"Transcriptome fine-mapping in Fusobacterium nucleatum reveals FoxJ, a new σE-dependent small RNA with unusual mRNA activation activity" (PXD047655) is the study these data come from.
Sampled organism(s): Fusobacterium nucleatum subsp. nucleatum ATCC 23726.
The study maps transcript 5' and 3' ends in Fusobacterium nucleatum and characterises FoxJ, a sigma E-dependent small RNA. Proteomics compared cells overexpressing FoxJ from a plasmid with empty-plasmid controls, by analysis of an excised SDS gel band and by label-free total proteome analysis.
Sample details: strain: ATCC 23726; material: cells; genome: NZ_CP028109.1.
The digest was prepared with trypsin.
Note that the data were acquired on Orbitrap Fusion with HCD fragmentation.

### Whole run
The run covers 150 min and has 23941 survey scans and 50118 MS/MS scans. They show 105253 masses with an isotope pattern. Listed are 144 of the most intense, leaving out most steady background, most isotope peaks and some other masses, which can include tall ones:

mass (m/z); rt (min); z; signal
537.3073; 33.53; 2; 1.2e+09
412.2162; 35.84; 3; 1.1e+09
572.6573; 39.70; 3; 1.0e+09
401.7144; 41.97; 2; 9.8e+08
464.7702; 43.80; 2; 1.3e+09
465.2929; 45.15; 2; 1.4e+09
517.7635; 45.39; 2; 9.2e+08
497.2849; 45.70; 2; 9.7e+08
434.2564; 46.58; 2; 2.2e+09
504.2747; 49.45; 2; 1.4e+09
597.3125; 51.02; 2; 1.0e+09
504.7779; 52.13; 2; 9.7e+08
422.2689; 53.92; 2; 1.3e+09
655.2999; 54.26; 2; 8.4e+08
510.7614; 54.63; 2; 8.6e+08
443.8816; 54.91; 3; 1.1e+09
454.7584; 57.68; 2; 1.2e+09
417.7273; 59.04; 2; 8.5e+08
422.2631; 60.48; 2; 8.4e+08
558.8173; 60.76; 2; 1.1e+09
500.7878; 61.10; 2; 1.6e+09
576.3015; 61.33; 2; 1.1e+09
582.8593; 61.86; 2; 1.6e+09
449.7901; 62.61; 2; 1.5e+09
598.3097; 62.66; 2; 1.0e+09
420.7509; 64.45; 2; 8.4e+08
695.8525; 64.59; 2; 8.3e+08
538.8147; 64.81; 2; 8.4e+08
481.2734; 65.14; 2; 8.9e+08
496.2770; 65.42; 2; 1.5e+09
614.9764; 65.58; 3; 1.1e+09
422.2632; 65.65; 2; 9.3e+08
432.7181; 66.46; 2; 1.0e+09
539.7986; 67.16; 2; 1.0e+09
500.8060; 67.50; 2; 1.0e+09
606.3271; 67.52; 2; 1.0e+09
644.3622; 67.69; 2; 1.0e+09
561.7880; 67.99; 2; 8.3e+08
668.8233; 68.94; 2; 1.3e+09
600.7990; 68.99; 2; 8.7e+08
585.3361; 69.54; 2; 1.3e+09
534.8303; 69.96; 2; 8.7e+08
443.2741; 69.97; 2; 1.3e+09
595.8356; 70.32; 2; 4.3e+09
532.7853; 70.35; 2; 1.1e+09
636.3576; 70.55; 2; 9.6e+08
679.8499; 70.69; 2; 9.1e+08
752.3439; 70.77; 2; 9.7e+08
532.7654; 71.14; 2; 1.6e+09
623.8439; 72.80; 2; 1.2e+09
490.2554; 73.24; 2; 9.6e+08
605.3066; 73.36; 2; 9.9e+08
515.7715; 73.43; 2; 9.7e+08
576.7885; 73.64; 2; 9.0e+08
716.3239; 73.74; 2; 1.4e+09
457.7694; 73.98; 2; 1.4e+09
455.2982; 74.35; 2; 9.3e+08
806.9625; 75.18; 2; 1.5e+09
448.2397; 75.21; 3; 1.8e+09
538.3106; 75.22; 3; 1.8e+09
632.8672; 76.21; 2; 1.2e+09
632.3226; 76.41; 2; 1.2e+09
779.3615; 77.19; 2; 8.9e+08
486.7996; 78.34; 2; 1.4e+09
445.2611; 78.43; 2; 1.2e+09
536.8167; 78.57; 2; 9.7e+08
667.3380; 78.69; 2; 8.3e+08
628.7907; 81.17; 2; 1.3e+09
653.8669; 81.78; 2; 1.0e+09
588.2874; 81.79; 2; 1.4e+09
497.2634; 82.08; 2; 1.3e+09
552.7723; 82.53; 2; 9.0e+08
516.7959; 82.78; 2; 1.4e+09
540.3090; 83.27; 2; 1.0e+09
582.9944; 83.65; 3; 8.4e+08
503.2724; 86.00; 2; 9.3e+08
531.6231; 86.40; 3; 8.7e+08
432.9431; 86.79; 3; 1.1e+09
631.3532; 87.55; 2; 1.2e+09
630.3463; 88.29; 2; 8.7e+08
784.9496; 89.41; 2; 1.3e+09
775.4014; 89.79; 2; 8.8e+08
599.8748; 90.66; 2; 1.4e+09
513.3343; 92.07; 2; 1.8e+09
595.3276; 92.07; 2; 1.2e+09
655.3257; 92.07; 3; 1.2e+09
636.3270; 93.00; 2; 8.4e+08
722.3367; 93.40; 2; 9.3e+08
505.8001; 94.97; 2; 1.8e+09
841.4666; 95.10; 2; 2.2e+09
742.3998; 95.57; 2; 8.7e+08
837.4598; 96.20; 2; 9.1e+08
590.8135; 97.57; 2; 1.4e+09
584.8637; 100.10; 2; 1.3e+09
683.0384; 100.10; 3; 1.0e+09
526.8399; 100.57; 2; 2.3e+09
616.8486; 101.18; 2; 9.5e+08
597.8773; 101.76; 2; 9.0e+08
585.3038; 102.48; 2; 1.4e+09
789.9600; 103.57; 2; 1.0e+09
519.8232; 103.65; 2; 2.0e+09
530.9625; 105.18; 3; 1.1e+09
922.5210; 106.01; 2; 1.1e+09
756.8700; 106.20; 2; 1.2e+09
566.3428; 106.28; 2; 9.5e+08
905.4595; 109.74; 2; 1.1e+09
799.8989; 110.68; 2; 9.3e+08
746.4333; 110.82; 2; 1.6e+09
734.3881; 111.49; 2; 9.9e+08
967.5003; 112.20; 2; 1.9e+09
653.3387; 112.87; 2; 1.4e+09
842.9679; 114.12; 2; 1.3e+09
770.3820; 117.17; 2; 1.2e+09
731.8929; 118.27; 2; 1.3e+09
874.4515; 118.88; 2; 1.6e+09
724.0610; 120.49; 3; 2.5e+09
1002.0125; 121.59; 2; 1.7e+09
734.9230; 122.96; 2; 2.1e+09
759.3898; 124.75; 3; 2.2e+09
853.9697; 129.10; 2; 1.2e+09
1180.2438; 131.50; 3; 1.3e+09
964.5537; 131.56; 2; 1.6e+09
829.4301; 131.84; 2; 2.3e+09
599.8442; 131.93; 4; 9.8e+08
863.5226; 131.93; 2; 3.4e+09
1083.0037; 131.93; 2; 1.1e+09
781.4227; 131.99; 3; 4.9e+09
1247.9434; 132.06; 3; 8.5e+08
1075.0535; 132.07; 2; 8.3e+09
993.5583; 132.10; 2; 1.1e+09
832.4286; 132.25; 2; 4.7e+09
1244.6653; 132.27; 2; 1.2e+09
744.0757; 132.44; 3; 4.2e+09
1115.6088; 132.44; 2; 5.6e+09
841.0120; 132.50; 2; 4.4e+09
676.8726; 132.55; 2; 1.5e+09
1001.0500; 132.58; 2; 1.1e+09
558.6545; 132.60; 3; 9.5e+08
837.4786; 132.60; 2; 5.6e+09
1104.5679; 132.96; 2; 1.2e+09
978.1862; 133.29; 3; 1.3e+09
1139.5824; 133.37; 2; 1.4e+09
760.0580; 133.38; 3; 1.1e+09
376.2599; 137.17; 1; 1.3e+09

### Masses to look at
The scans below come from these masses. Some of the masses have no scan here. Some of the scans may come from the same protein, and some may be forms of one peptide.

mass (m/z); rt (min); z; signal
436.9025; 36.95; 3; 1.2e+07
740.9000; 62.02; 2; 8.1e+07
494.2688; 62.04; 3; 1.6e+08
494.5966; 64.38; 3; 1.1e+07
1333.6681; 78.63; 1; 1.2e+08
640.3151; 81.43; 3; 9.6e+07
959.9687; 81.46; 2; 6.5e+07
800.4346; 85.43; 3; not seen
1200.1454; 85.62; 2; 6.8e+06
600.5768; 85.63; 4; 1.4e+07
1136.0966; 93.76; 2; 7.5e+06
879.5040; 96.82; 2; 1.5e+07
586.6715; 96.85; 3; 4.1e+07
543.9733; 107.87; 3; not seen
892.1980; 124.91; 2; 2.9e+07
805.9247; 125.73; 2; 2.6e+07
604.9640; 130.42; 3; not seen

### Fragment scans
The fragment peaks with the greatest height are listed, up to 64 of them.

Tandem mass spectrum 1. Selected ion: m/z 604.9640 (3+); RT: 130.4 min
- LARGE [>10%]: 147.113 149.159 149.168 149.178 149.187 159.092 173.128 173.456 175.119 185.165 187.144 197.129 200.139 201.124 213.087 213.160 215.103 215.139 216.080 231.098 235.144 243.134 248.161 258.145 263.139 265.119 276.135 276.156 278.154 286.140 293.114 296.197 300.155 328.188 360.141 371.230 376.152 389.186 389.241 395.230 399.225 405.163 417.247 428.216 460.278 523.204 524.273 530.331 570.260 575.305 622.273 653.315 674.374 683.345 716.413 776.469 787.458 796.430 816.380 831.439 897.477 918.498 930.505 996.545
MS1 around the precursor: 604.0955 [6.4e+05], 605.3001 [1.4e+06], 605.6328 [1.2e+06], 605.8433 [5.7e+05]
Assignments: 147.113 -> y1 +K, 276.156 -> y2 +E, 389.241 -> y3 +I, 460.278 -> y4 +A, 575.305 -> y5 +D, 674.374 -> y6 +V, 787.458 -> y7 +L, 918.498 -> y8 +M, 263.139 -> b2 +VY, 622.273 -> b5 +ETE, 258.145 -> y2-H2O, 371.230 -> y3-H2O, 235.144 -> a2, 286.140 -> internal VDA, 300.155 -> internal DAI, 328.188 -> internal LVD, 360.141 -> internal ETE, 399.225 -> internal LVDA, 405.163 -> internal IC[Carbamidomethyl]M, 523.204 -> internal YETE
Plausible peptides:
1. VYETEIC[Carbamidomethyl]MLVDAIEK 0.99
From: phosphoribosylglycinamide formyltransferase 1 (purN, D5RFG8)

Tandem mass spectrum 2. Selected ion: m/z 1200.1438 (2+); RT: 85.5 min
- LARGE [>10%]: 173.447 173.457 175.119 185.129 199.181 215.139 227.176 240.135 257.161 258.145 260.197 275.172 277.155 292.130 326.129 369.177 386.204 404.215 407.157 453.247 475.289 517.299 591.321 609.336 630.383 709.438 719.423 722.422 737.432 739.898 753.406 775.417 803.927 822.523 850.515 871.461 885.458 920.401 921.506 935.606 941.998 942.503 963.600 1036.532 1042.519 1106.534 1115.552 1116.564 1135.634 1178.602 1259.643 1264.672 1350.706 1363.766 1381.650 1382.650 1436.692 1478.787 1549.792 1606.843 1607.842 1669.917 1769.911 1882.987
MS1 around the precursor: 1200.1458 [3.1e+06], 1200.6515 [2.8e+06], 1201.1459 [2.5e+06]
Assignments: 275.172 -> y2 +QK, 404.215 -> y3 +E, 517.299 -> y4 +I, 630.383 -> y5 +I, 921.506 -> y8 +AGY, 1036.532 -> y9 +D, 1436.692 -> y13, 737.432 -> b7, 850.515 -> b8 +L, 963.600 -> b9 +I, 1363.766 -> b13, 1478.787 -> b14 +D, 739.898 -> b14^2+, 775.417 -> b15^2+ +A, 1606.843 -> b16 +G, 803.927 -> b16^2+, 1769.911 -> b17 +Y, 885.458 -> b17^2+, 1882.987 -> b18 +I, 941.998 -> b18^2+, 257.161 -> y2-H2O, 258.145 -> y2-NH3, 386.204 -> y3-H2O, 719.423 -> b7-H2O, 709.438 -> a7, 822.523 -> a8, 935.606 -> a9, 199.181 -> internal LI-CO, 227.176 -> internal LI, 277.155 -> internal YI, 292.130 -> internal AGY, 407.157 -> internal DAGY, 453.247 -> internal TTHL, 942.503 -> b18^2+ isotope, 1607.842 -> b16 isotope
Plausible peptides:
1. KIGVTTHLIGDEVDAGYIIEQK 0.99
From: phosphoribosylglycinamide formyltransferase 1 (purN, D5RFG8)

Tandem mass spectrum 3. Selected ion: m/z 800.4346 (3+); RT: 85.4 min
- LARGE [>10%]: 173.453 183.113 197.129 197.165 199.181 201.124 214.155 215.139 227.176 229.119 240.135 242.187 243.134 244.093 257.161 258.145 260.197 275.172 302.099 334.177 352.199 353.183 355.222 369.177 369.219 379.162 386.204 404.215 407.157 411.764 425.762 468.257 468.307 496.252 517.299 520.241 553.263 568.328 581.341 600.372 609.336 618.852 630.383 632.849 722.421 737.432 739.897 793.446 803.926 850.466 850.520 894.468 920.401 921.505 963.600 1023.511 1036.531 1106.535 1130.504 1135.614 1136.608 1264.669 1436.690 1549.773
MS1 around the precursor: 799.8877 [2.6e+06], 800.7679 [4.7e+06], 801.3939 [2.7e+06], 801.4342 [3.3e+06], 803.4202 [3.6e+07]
The same neutral mass as scan 2, in a different charge state and at about the same time. Shared peaks include scan 2's b16^2+, y2, y3, y4, y5, y8, y9 and y13.
Assignments: 275.172 -> y2 +QK, 404.215 -> y3 +E, 517.299 -> y4 +I, 630.383 -> y5 +I, 793.446 -> y6 +Y, 850.466 -> y7 +G, 921.505 -> y8 +A, 1036.531 -> y9 +D, 1436.690 -> y13, 1549.773 -> y14 +I, 242.187 -> b2 +KI, 600.372 -> b6, 737.432 -> b7 +H, 369.219 -> b7^2+, 850.520 -> b8 +L, 425.762 -> b8^2+, 963.600 -> b9 +I, 568.328 -> b11^2+ +GD, 632.849 -> b12^2+ +E, 739.897 -> b14^2+ +VD, 803.926 -> b16^2+ +AG, 257.161 -> y2-H2O, 258.145 -> y2-NH3, 386.204 -> y3-H2O, 183.113 -> internal VT-H2O, 199.181 -> internal LI-CO, 201.124 -> internal VT, 215.139 -> internal IE-CO, 227.176 -> internal LI, 229.119 -> internal EV, 243.134 -> internal IE, 244.093 -> internal DAG, 302.099 -> internal GDE, 334.177 -> internal GYI, 352.199 -> internal THL, 407.157 -> internal DAGY
Plausible peptides:
1. KIGVTTHLIGDEVDAGYIIEQK 0.99
From: phosphoribosylglycinamide formyltransferase 1 (purN, D5RFG8)

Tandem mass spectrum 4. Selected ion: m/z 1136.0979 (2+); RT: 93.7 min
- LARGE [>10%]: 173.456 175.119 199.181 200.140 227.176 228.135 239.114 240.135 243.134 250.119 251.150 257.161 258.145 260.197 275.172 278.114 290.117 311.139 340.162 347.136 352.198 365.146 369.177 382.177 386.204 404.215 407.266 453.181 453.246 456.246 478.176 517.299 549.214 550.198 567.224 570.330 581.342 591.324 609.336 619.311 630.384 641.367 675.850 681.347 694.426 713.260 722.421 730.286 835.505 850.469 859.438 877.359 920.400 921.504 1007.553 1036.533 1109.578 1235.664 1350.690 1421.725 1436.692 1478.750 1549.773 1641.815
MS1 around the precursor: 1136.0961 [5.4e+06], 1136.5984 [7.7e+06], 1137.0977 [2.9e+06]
Compared with scan 2, the neutral mass is about 128.09 Da lighter. Recurring here: scan 2's y2, y3, y4, y5, y8, y9 and y13. Moved by the same mass: that scan's b7 to 609.336 (b6 here), b8 to 722.421 (b7 here), b9 to 835.505 (b8 here), b13 to 1235.664 (b12 here), b14 to 1350.690 (b13 here).
Assignments: 275.172 -> y2 +QK, 404.215 -> y3 +E, 517.299 -> y4 +I, 630.384 -> y5 +I, 850.469 -> y7 +GY, 921.504 -> y8 +A, 1036.533 -> y9 +D, 1436.692 -> y13, 1549.773 -> y14 +I, 609.336 -> b6, 722.421 -> b7 +L, 835.505 -> b8 +I, 1007.553 -> b10 +GD, 1235.664 -> b12 +EV, 1350.690 -> b13 +D, 675.850 -> b13^2+, 1421.725 -> b14 +A, 1478.750 -> b15 +G, 1641.815 -> b16 +Y, 257.161 -> y2-H2O, 258.145 -> y2-NH3, 386.204 -> y3-H2O, 591.324 -> b6-H2O, 581.342 -> a6, 694.426 -> a7, 199.181 -> internal LI-CO, 227.176 -> internal LI, 239.114 -> internal TH, 243.134 -> internal IE, 251.150 -> internal HL, 340.162 -> internal TTH, 352.198 -> internal THL, 453.246 -> internal TTHL
Plausible peptides:
1. IGVTTHLIGDEVDAGYIIEQK 0.99
From: phosphoribosylglycinamide formyltransferase 1 (purN, D5RFG8)

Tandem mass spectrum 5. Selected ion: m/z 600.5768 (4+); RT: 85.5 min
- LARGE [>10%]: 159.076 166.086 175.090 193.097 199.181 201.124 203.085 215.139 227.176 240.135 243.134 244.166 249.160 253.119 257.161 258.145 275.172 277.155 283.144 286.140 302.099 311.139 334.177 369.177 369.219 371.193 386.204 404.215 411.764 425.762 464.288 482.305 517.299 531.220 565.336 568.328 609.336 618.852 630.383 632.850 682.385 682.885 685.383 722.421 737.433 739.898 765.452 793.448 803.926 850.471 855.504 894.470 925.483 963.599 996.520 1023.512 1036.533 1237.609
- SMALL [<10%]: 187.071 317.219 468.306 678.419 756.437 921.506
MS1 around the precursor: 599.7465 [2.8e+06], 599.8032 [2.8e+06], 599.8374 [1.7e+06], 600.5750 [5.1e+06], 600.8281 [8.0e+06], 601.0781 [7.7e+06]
The same neutral mass as scan 3, at another charge and at about the same time. Recurring here: that scan's y2, y3, y4, y5, y6, y7, y8 and y9.
Assignments: 275.172 -> y2 +QK, 404.215 -> y3 +E, 517.299 -> y4 +I, 630.383 -> y5 +I, 793.448 -> y6 +Y, 850.471 -> y7 +G, 921.506 -> y8 +A, 1036.533 -> y9 +D, 737.433 -> b7, 369.219 -> b7^2+, 425.762 -> b8^2+ +L, 963.599 -> b9 +I, 482.305 -> b9^2+, 568.328 -> b11^2+ +GD, 632.850 -> b12^2+ +E, 682.385 -> b13^2+ +V, 739.898 -> b14^2+ +D, 803.926 -> b16^2+ +AG, 257.161 -> y2-H2O, 258.145 -> y2-NH3, 386.204 -> y3-H2O, 159.076 -> internal DA-CO, 187.071 -> internal DA, 199.181 -> internal LI-CO, 201.124 -> internal VT, 215.139 -> internal IE-CO, 227.176 -> internal LI, 243.134 -> internal IE, 249.160 -> internal YI-CO, 277.155 -> internal YI, 286.140 -> internal IGD, 302.099 -> internal GDE, 334.177 -> internal GYI, 371.193 -> internal IEQ, 682.885 -> b13^2+ isotope
Plausible peptides:
1. KIGVTTHLIGDEVDAGYIIEQK 0.99
From: phosphoribosylglycinamide formyltransferase 1 (purN, D5RFG8)
Another precursor seems to contribute: AMAC[Carbamidomethyl]SLTFGLK, charge 2, m/z 599.80; its peaks: 203.085 -> b2, 317.219 -> y3, 464.288 -> y4, 565.336 -> y5, 678.419 -> y6, 765.452 -> y7, 925.483 -> y8, 996.520 -> y9

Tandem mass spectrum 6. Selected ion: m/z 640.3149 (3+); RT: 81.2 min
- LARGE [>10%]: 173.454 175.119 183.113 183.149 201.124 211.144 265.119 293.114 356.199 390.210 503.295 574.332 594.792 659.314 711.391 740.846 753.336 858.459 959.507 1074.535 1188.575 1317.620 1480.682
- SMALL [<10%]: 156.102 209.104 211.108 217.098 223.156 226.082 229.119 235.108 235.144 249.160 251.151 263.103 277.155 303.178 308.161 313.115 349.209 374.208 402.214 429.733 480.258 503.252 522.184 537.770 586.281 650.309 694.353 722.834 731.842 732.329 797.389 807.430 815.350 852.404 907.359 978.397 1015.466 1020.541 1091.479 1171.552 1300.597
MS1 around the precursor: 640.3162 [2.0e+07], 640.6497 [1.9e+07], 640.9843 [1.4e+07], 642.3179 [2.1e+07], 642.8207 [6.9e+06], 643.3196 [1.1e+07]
Assignments: 175.119 -> y1 +R, 303.178 -> y2 +Q, 390.210 -> y3 +S, 503.295 -> y4 +L, 574.332 -> y5 +A, 711.391 -> y6 +H, 356.199 -> y6^2+, 858.459 -> y7 +F, 429.733 -> y7^2+, 959.507 -> y8 +T, 480.258 -> y8^2+, 1074.535 -> y9 +D, 537.770 -> y9^2+, 1188.575 -> y10 +N, 594.792 -> y10^2+, 1317.620 -> y11 +E, 659.314 -> y11^2+, 1480.682 -> y12 +Y, 740.846 -> y12^2+, 797.389 -> y13^2+ +I, 229.119 -> b2 +EV, 1171.552 -> y10-NH3, 586.281 -> y10-NH3^2+, 1300.597 -> y11-NH3, 650.309 -> y11-H2O^2+, 731.842 -> y12-H2O^2+, 732.329 -> y12-NH3^2+, 211.108 -> b2-H2O, 308.161 -> b3-H2O, 201.124 -> a2, 183.149 -> internal PI-CO, 209.104 -> internal HA, 211.144 -> internal PI, 249.160 -> internal IY-CO, 265.119 -> internal YE-CO, 277.155 -> internal IY, 293.114 -> internal YE, 374.208 -> internal PIY, 503.252 -> internal PIYE, 522.184 -> internal YEND
Plausible peptides:
1. EVPIYENDTFHALSQR 0.99
From: phosphoribosylglycinamide formyltransferase 1 (purN, D5RFG8)

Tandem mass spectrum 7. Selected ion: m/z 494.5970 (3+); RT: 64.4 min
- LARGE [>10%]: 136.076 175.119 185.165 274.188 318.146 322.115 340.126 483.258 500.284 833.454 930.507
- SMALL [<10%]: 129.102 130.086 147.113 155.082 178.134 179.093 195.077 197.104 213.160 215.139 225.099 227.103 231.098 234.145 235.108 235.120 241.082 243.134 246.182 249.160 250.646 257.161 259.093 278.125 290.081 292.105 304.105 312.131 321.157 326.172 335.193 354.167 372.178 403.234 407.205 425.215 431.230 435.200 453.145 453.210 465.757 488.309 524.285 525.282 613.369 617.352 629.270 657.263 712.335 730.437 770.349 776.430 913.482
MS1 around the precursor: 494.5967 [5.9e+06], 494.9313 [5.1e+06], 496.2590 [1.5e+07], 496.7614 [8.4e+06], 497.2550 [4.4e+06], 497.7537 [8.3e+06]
Assignments: 175.119 -> y1 +R, 274.188 -> y2 +V, 403.234 -> y3 +E, 500.284 -> y4 +P, 250.646 -> y4^2+, 613.369 -> y5 +I, 776.430 -> y6 +Y, 833.454 -> y7 +G, 930.507 -> y8 +P, 465.757 -> y8^2+, 213.160 -> b2 +VI, 257.161 -> y2-NH3, 483.258 -> y4-NH3, 913.482 -> y8-NH3, 525.282 -> y9-H2O^2+, 185.165 -> a2, 155.082 -> internal PG, 197.104 -> internal SH-CO, 225.099 -> internal SH, 227.103 -> internal PE, 235.120 -> internal HP, 318.146 -> internal PGY, 322.115 -> internal N[Deamidated]SH-H2O, 326.172 -> internal PEV, 340.126 -> internal N[Deamidated]SH, 431.230 -> internal PGYI, 453.210 -> internal IN[Deamidated]SH, 136.076 -> imm. Y
Plausible peptides:
1. VIN[Deamidated]SHPGYIPEVR 0.90
From: phosphoribosylglycinamide formyltransferase 1 (purN, D5RFG8)

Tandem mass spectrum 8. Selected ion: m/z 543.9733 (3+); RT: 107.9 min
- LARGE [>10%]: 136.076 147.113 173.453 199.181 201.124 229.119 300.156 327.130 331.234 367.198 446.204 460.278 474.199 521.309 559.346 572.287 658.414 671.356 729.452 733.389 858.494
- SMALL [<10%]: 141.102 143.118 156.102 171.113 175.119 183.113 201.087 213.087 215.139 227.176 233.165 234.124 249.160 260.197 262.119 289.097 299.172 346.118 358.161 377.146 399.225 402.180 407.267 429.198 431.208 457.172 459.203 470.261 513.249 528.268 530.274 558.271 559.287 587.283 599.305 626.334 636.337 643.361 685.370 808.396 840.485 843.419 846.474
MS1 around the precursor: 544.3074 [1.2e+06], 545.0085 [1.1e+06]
Assignments: 147.113 -> y1 +K, 260.197 -> y2 +I, 407.267 -> y3 +F, 521.309 -> y4 +N, 636.337 -> y5 +D, 733.389 -> y6 +P, 367.198 -> y6^2+, 846.474 -> y7 +L, 227.176 -> b2 +IL, 671.356 -> b7, 199.181 -> a2, 643.361 -> a7, 289.097 -> internal C[Carbamidomethyl]GA, 299.172 -> internal GAGI, 327.130 -> internal PDN, 346.118 -> internal C[Carbamidomethyl]GAG, 377.146 -> internal DNF, 474.199 -> internal PDNF, 587.283 -> internal PDNFI
Plausible peptides:
1. ILVC[Carbamidomethyl]GAGILPDNFIK 0.99
From: phosphoribosylglycinamide formyltransferase 1 (purN, D5RFG8)
Another precursor seems to contribute: DIEAVVEALK, charge 2, m/z 543.81; its peaks: 229.119 -> b2, 331.234 -> y3, 358.161 -> b3, 429.198 -> b4, 460.278 -> y4, 528.268 -> b5, 559.346 -> y5, 658.414 -> y6, 729.452 -> y7, 858.494 -> y8

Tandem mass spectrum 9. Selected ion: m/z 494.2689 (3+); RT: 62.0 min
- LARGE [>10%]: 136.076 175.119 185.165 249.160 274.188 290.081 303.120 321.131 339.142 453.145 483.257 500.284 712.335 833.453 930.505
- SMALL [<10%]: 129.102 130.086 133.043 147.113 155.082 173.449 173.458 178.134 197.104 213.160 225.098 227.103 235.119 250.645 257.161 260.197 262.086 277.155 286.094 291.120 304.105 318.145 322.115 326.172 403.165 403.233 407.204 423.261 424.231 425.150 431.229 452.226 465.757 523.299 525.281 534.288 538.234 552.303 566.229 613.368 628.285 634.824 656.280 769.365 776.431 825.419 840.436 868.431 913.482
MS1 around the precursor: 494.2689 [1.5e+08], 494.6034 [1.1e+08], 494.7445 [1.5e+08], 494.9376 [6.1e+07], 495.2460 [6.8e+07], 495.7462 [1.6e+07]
Against scan 7, the neutral mass is about 0.98 Da lighter. Recurring here: scan 7's y3, y4, y4^2+, y5, y6, y7, y8 and y8^2+.
Assignments: 175.119 -> y1 +R, 274.188 -> y2 +V, 403.233 -> y3 +E, 500.284 -> y4 +P, 250.645 -> y4^2+, 613.368 -> y5 +I, 776.431 -> y6 +Y, 833.453 -> y7 +G, 930.505 -> y8 +P, 465.757 -> y8^2+, 534.288 -> y9^2+ +H, 634.824 -> y11^2+ +NS, 213.160 -> b2 +VI, 868.431 -> b8, 257.161 -> y2-NH3, 483.257 -> y4-NH3, 913.482 -> y8-NH3, 525.281 -> y9-H2O^2+, 185.165 -> a2, 840.436 -> a8, 155.082 -> internal PG, 197.104 -> internal SH-CO, 225.098 -> internal SH, 227.103 -> internal PE, 235.119 -> internal HP, 318.145 -> internal PGY, 321.131 -> internal NSH-H2O, 326.172 -> internal PEV, 339.142 -> internal NSH, 431.229 -> internal PGYI, 452.226 -> internal INSH, 136.076 -> imm. Y
Plausible peptides:
1. VINSHPGYIPEVR 0.99
From: phosphoribosylglycinamide formyltransferase 1 (purN, D5RFG8)
Another precursor seems to contribute: YIC[Carbamidomethyl]EYIK, charge 2, m/z 494.74; its peaks: 147.113 -> y1, 260.197 -> y2, 277.155 -> b2, 423.261 -> y3, 552.303 -> y4, 566.229 -> b4, 712.335 -> y5, 825.419 -> y6

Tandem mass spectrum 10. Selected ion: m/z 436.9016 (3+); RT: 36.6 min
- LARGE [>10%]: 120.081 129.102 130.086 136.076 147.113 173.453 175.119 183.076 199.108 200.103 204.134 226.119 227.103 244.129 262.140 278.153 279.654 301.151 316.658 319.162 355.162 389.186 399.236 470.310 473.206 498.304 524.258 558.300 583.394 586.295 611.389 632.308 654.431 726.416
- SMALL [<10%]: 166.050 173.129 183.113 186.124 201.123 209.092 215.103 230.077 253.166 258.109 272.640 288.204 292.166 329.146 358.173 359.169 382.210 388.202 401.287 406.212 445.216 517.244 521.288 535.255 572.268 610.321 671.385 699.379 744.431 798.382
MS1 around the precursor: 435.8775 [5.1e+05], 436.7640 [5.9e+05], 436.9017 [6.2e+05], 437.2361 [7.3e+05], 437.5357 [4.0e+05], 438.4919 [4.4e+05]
Assignments: 147.113 -> y1 +K, 204.134 -> y2 +G, 319.162 -> y3 +N[Deamidated], 610.321 -> y5 +YK, 359.169 -> b3 +SDR, 473.206 -> b4 +N, 586.295 -> b5 +L, 699.379 -> b6 +I, 129.102 -> y1-H2O, 130.086 -> y1-NH3, 186.124 -> y2-H2O, 301.151 -> y3-H2O, 445.216 -> a4, 558.300 -> a5, 671.385 -> a6, 136.076 -> imm. Y
Plausible peptides:
1. SDRNLIYKN[Deamidated]GK 0.99
From: phosphoribosylglycinamide formyltransferase 1 (purN, D5RFG8)

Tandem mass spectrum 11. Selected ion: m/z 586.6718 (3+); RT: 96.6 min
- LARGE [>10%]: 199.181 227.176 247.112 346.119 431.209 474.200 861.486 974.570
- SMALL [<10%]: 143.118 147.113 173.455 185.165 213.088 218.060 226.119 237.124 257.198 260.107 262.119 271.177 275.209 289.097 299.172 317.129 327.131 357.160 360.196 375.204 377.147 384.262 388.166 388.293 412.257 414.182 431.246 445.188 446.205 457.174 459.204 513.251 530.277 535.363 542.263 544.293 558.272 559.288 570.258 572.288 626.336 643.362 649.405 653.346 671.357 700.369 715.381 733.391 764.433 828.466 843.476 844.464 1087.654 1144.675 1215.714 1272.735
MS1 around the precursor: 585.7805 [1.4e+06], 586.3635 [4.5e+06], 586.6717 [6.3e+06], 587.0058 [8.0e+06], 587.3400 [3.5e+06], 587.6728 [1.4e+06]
Compared with scan 8, the neutral mass is about 128.10 Da heavier. Recurring here: that scan's b2, b7 and y1. Moved by the same mass: scan 8's y2 to 388.293 (y3 here), y3 to 535.363 (y4 here), y4 to 649.405 (y5 here), y5 to 764.433 (y6 here), y6 to 861.486 (y7 here).
Assignments: 147.113 -> y1 +K, 275.209 -> y2 +K, 388.293 -> y3 +I, 535.363 -> y4 +F, 649.405 -> y5 +N, 764.433 -> y6 +D, 861.486 -> y7 +P, 431.246 -> y7^2+, 974.570 -> y8 +L, 1087.654 -> y9 +I, 1144.675 -> y10 +G, 1215.714 -> y11 +A, 1272.735 -> y12 +G, 227.176 -> b2 +IL, 671.357 -> b7, 257.198 -> y2-H2O, 843.476 -> y7-H2O, 844.464 -> y7-NH3, 653.346 -> b7-H2O, 199.181 -> a2, 643.362 -> a7, 213.088 -> internal PD, 218.060 -> internal C[Carbamidomethyl]G, 260.107 -> internal VC[Carbamidomethyl], 262.119 -> internal NF, 289.097 -> internal C[Carbamidomethyl]GA, 299.172 -> internal GAGI, 317.129 -> internal VC[Carbamidomethyl]G, 327.131 -> internal PDN, 346.119 -> internal C[Carbamidomethyl]GAG, 375.204 -> internal NFI, 377.147 -> internal DNF, 388.166 -> internal VC[Carbamidomethyl]GA, 474.200 -> internal PDNF, 715.381 -> internal PDNFIK
Plausible peptides:
1. ILVC[Carbamidomethyl]GAGILPDNFIKK 0.99
From: phosphoribosylglycinamide formyltransferase 1 (purN, D5RFG8)

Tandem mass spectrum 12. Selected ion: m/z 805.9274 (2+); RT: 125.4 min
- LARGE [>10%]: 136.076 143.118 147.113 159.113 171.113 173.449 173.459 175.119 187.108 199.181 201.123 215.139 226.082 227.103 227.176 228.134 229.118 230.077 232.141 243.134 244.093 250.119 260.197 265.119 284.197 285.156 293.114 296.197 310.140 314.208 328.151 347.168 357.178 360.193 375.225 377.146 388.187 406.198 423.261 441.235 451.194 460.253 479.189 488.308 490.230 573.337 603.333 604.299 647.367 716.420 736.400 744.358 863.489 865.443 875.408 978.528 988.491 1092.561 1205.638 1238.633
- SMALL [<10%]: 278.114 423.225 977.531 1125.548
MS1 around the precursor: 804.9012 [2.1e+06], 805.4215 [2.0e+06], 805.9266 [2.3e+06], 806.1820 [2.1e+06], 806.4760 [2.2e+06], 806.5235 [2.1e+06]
Assignments: 147.113 -> y1 +K, 260.197 -> y2 +L, 375.225 -> y3 +D, 488.308 -> y4 +I, 603.333 -> y5 +D, 716.420 -> y6 +L, 863.489 -> y7 +F, 977.531 -> y8 +N, 1092.561 -> y9 +D, 1205.638 -> y10 +I, 293.114 -> b2 +YE, 406.198 -> b3 +L, 388.187 -> b3-H2O, 265.119 -> a2, 377.146 -> internal DNF, 490.230 -> internal IDNF, 136.076 -> imm. Y
Plausible peptides:
1. YELIDNFLDIDLK 0.90
From: phosphoribosylglycinamide formyltransferase 1 (purN, D5RFG8)

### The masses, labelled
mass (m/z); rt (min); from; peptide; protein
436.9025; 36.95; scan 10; SDRNLIYKN[Deamidated]GK; purN
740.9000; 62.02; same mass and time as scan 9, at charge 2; VINSHPGYIPEVR; purN
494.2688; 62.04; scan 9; VINSHPGYIPEVR; purN
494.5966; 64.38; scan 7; VIN[Deamidated]SHPGYIPEVR; purN
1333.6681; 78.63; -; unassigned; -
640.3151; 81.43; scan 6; EVPIYENDTFHALSQR; purN
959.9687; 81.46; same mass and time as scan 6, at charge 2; EVPIYENDTFHALSQR; purN
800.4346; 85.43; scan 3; KIGVTTHLIGDEVDAGYIIEQK; purN
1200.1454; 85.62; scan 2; KIGVTTHLIGDEVDAGYIIEQK; purN
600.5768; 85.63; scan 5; KIGVTTHLIGDEVDAGYIIEQK; purN
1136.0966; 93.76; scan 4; IGVTTHLIGDEVDAGYIIEQK; purN
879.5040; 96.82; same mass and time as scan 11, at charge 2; ILVC[Carbamidomethyl]GAGILPDNFIKK; purN
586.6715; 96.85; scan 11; ILVC[Carbamidomethyl]GAGILPDNFIKK; purN
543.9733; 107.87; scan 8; ILVC[Carbamidomethyl]GAGILPDNFIK; purN
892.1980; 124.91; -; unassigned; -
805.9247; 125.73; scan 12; YELIDNFLDIDLK; purN
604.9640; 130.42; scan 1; VYETEIC[Carbamidomethyl]MLVDAIEK; purN

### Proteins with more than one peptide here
- Scans 1, 2, 3, 4, 5, 6, 7, 8, 9, 10, 11 and 12: 9 peptides of phosphoribosylglycinamide formyltransferase 1 (purN, D5RFG8). These scans cover residues 71-83, 88-103, 106-118 and 132-195 of its 220 residues.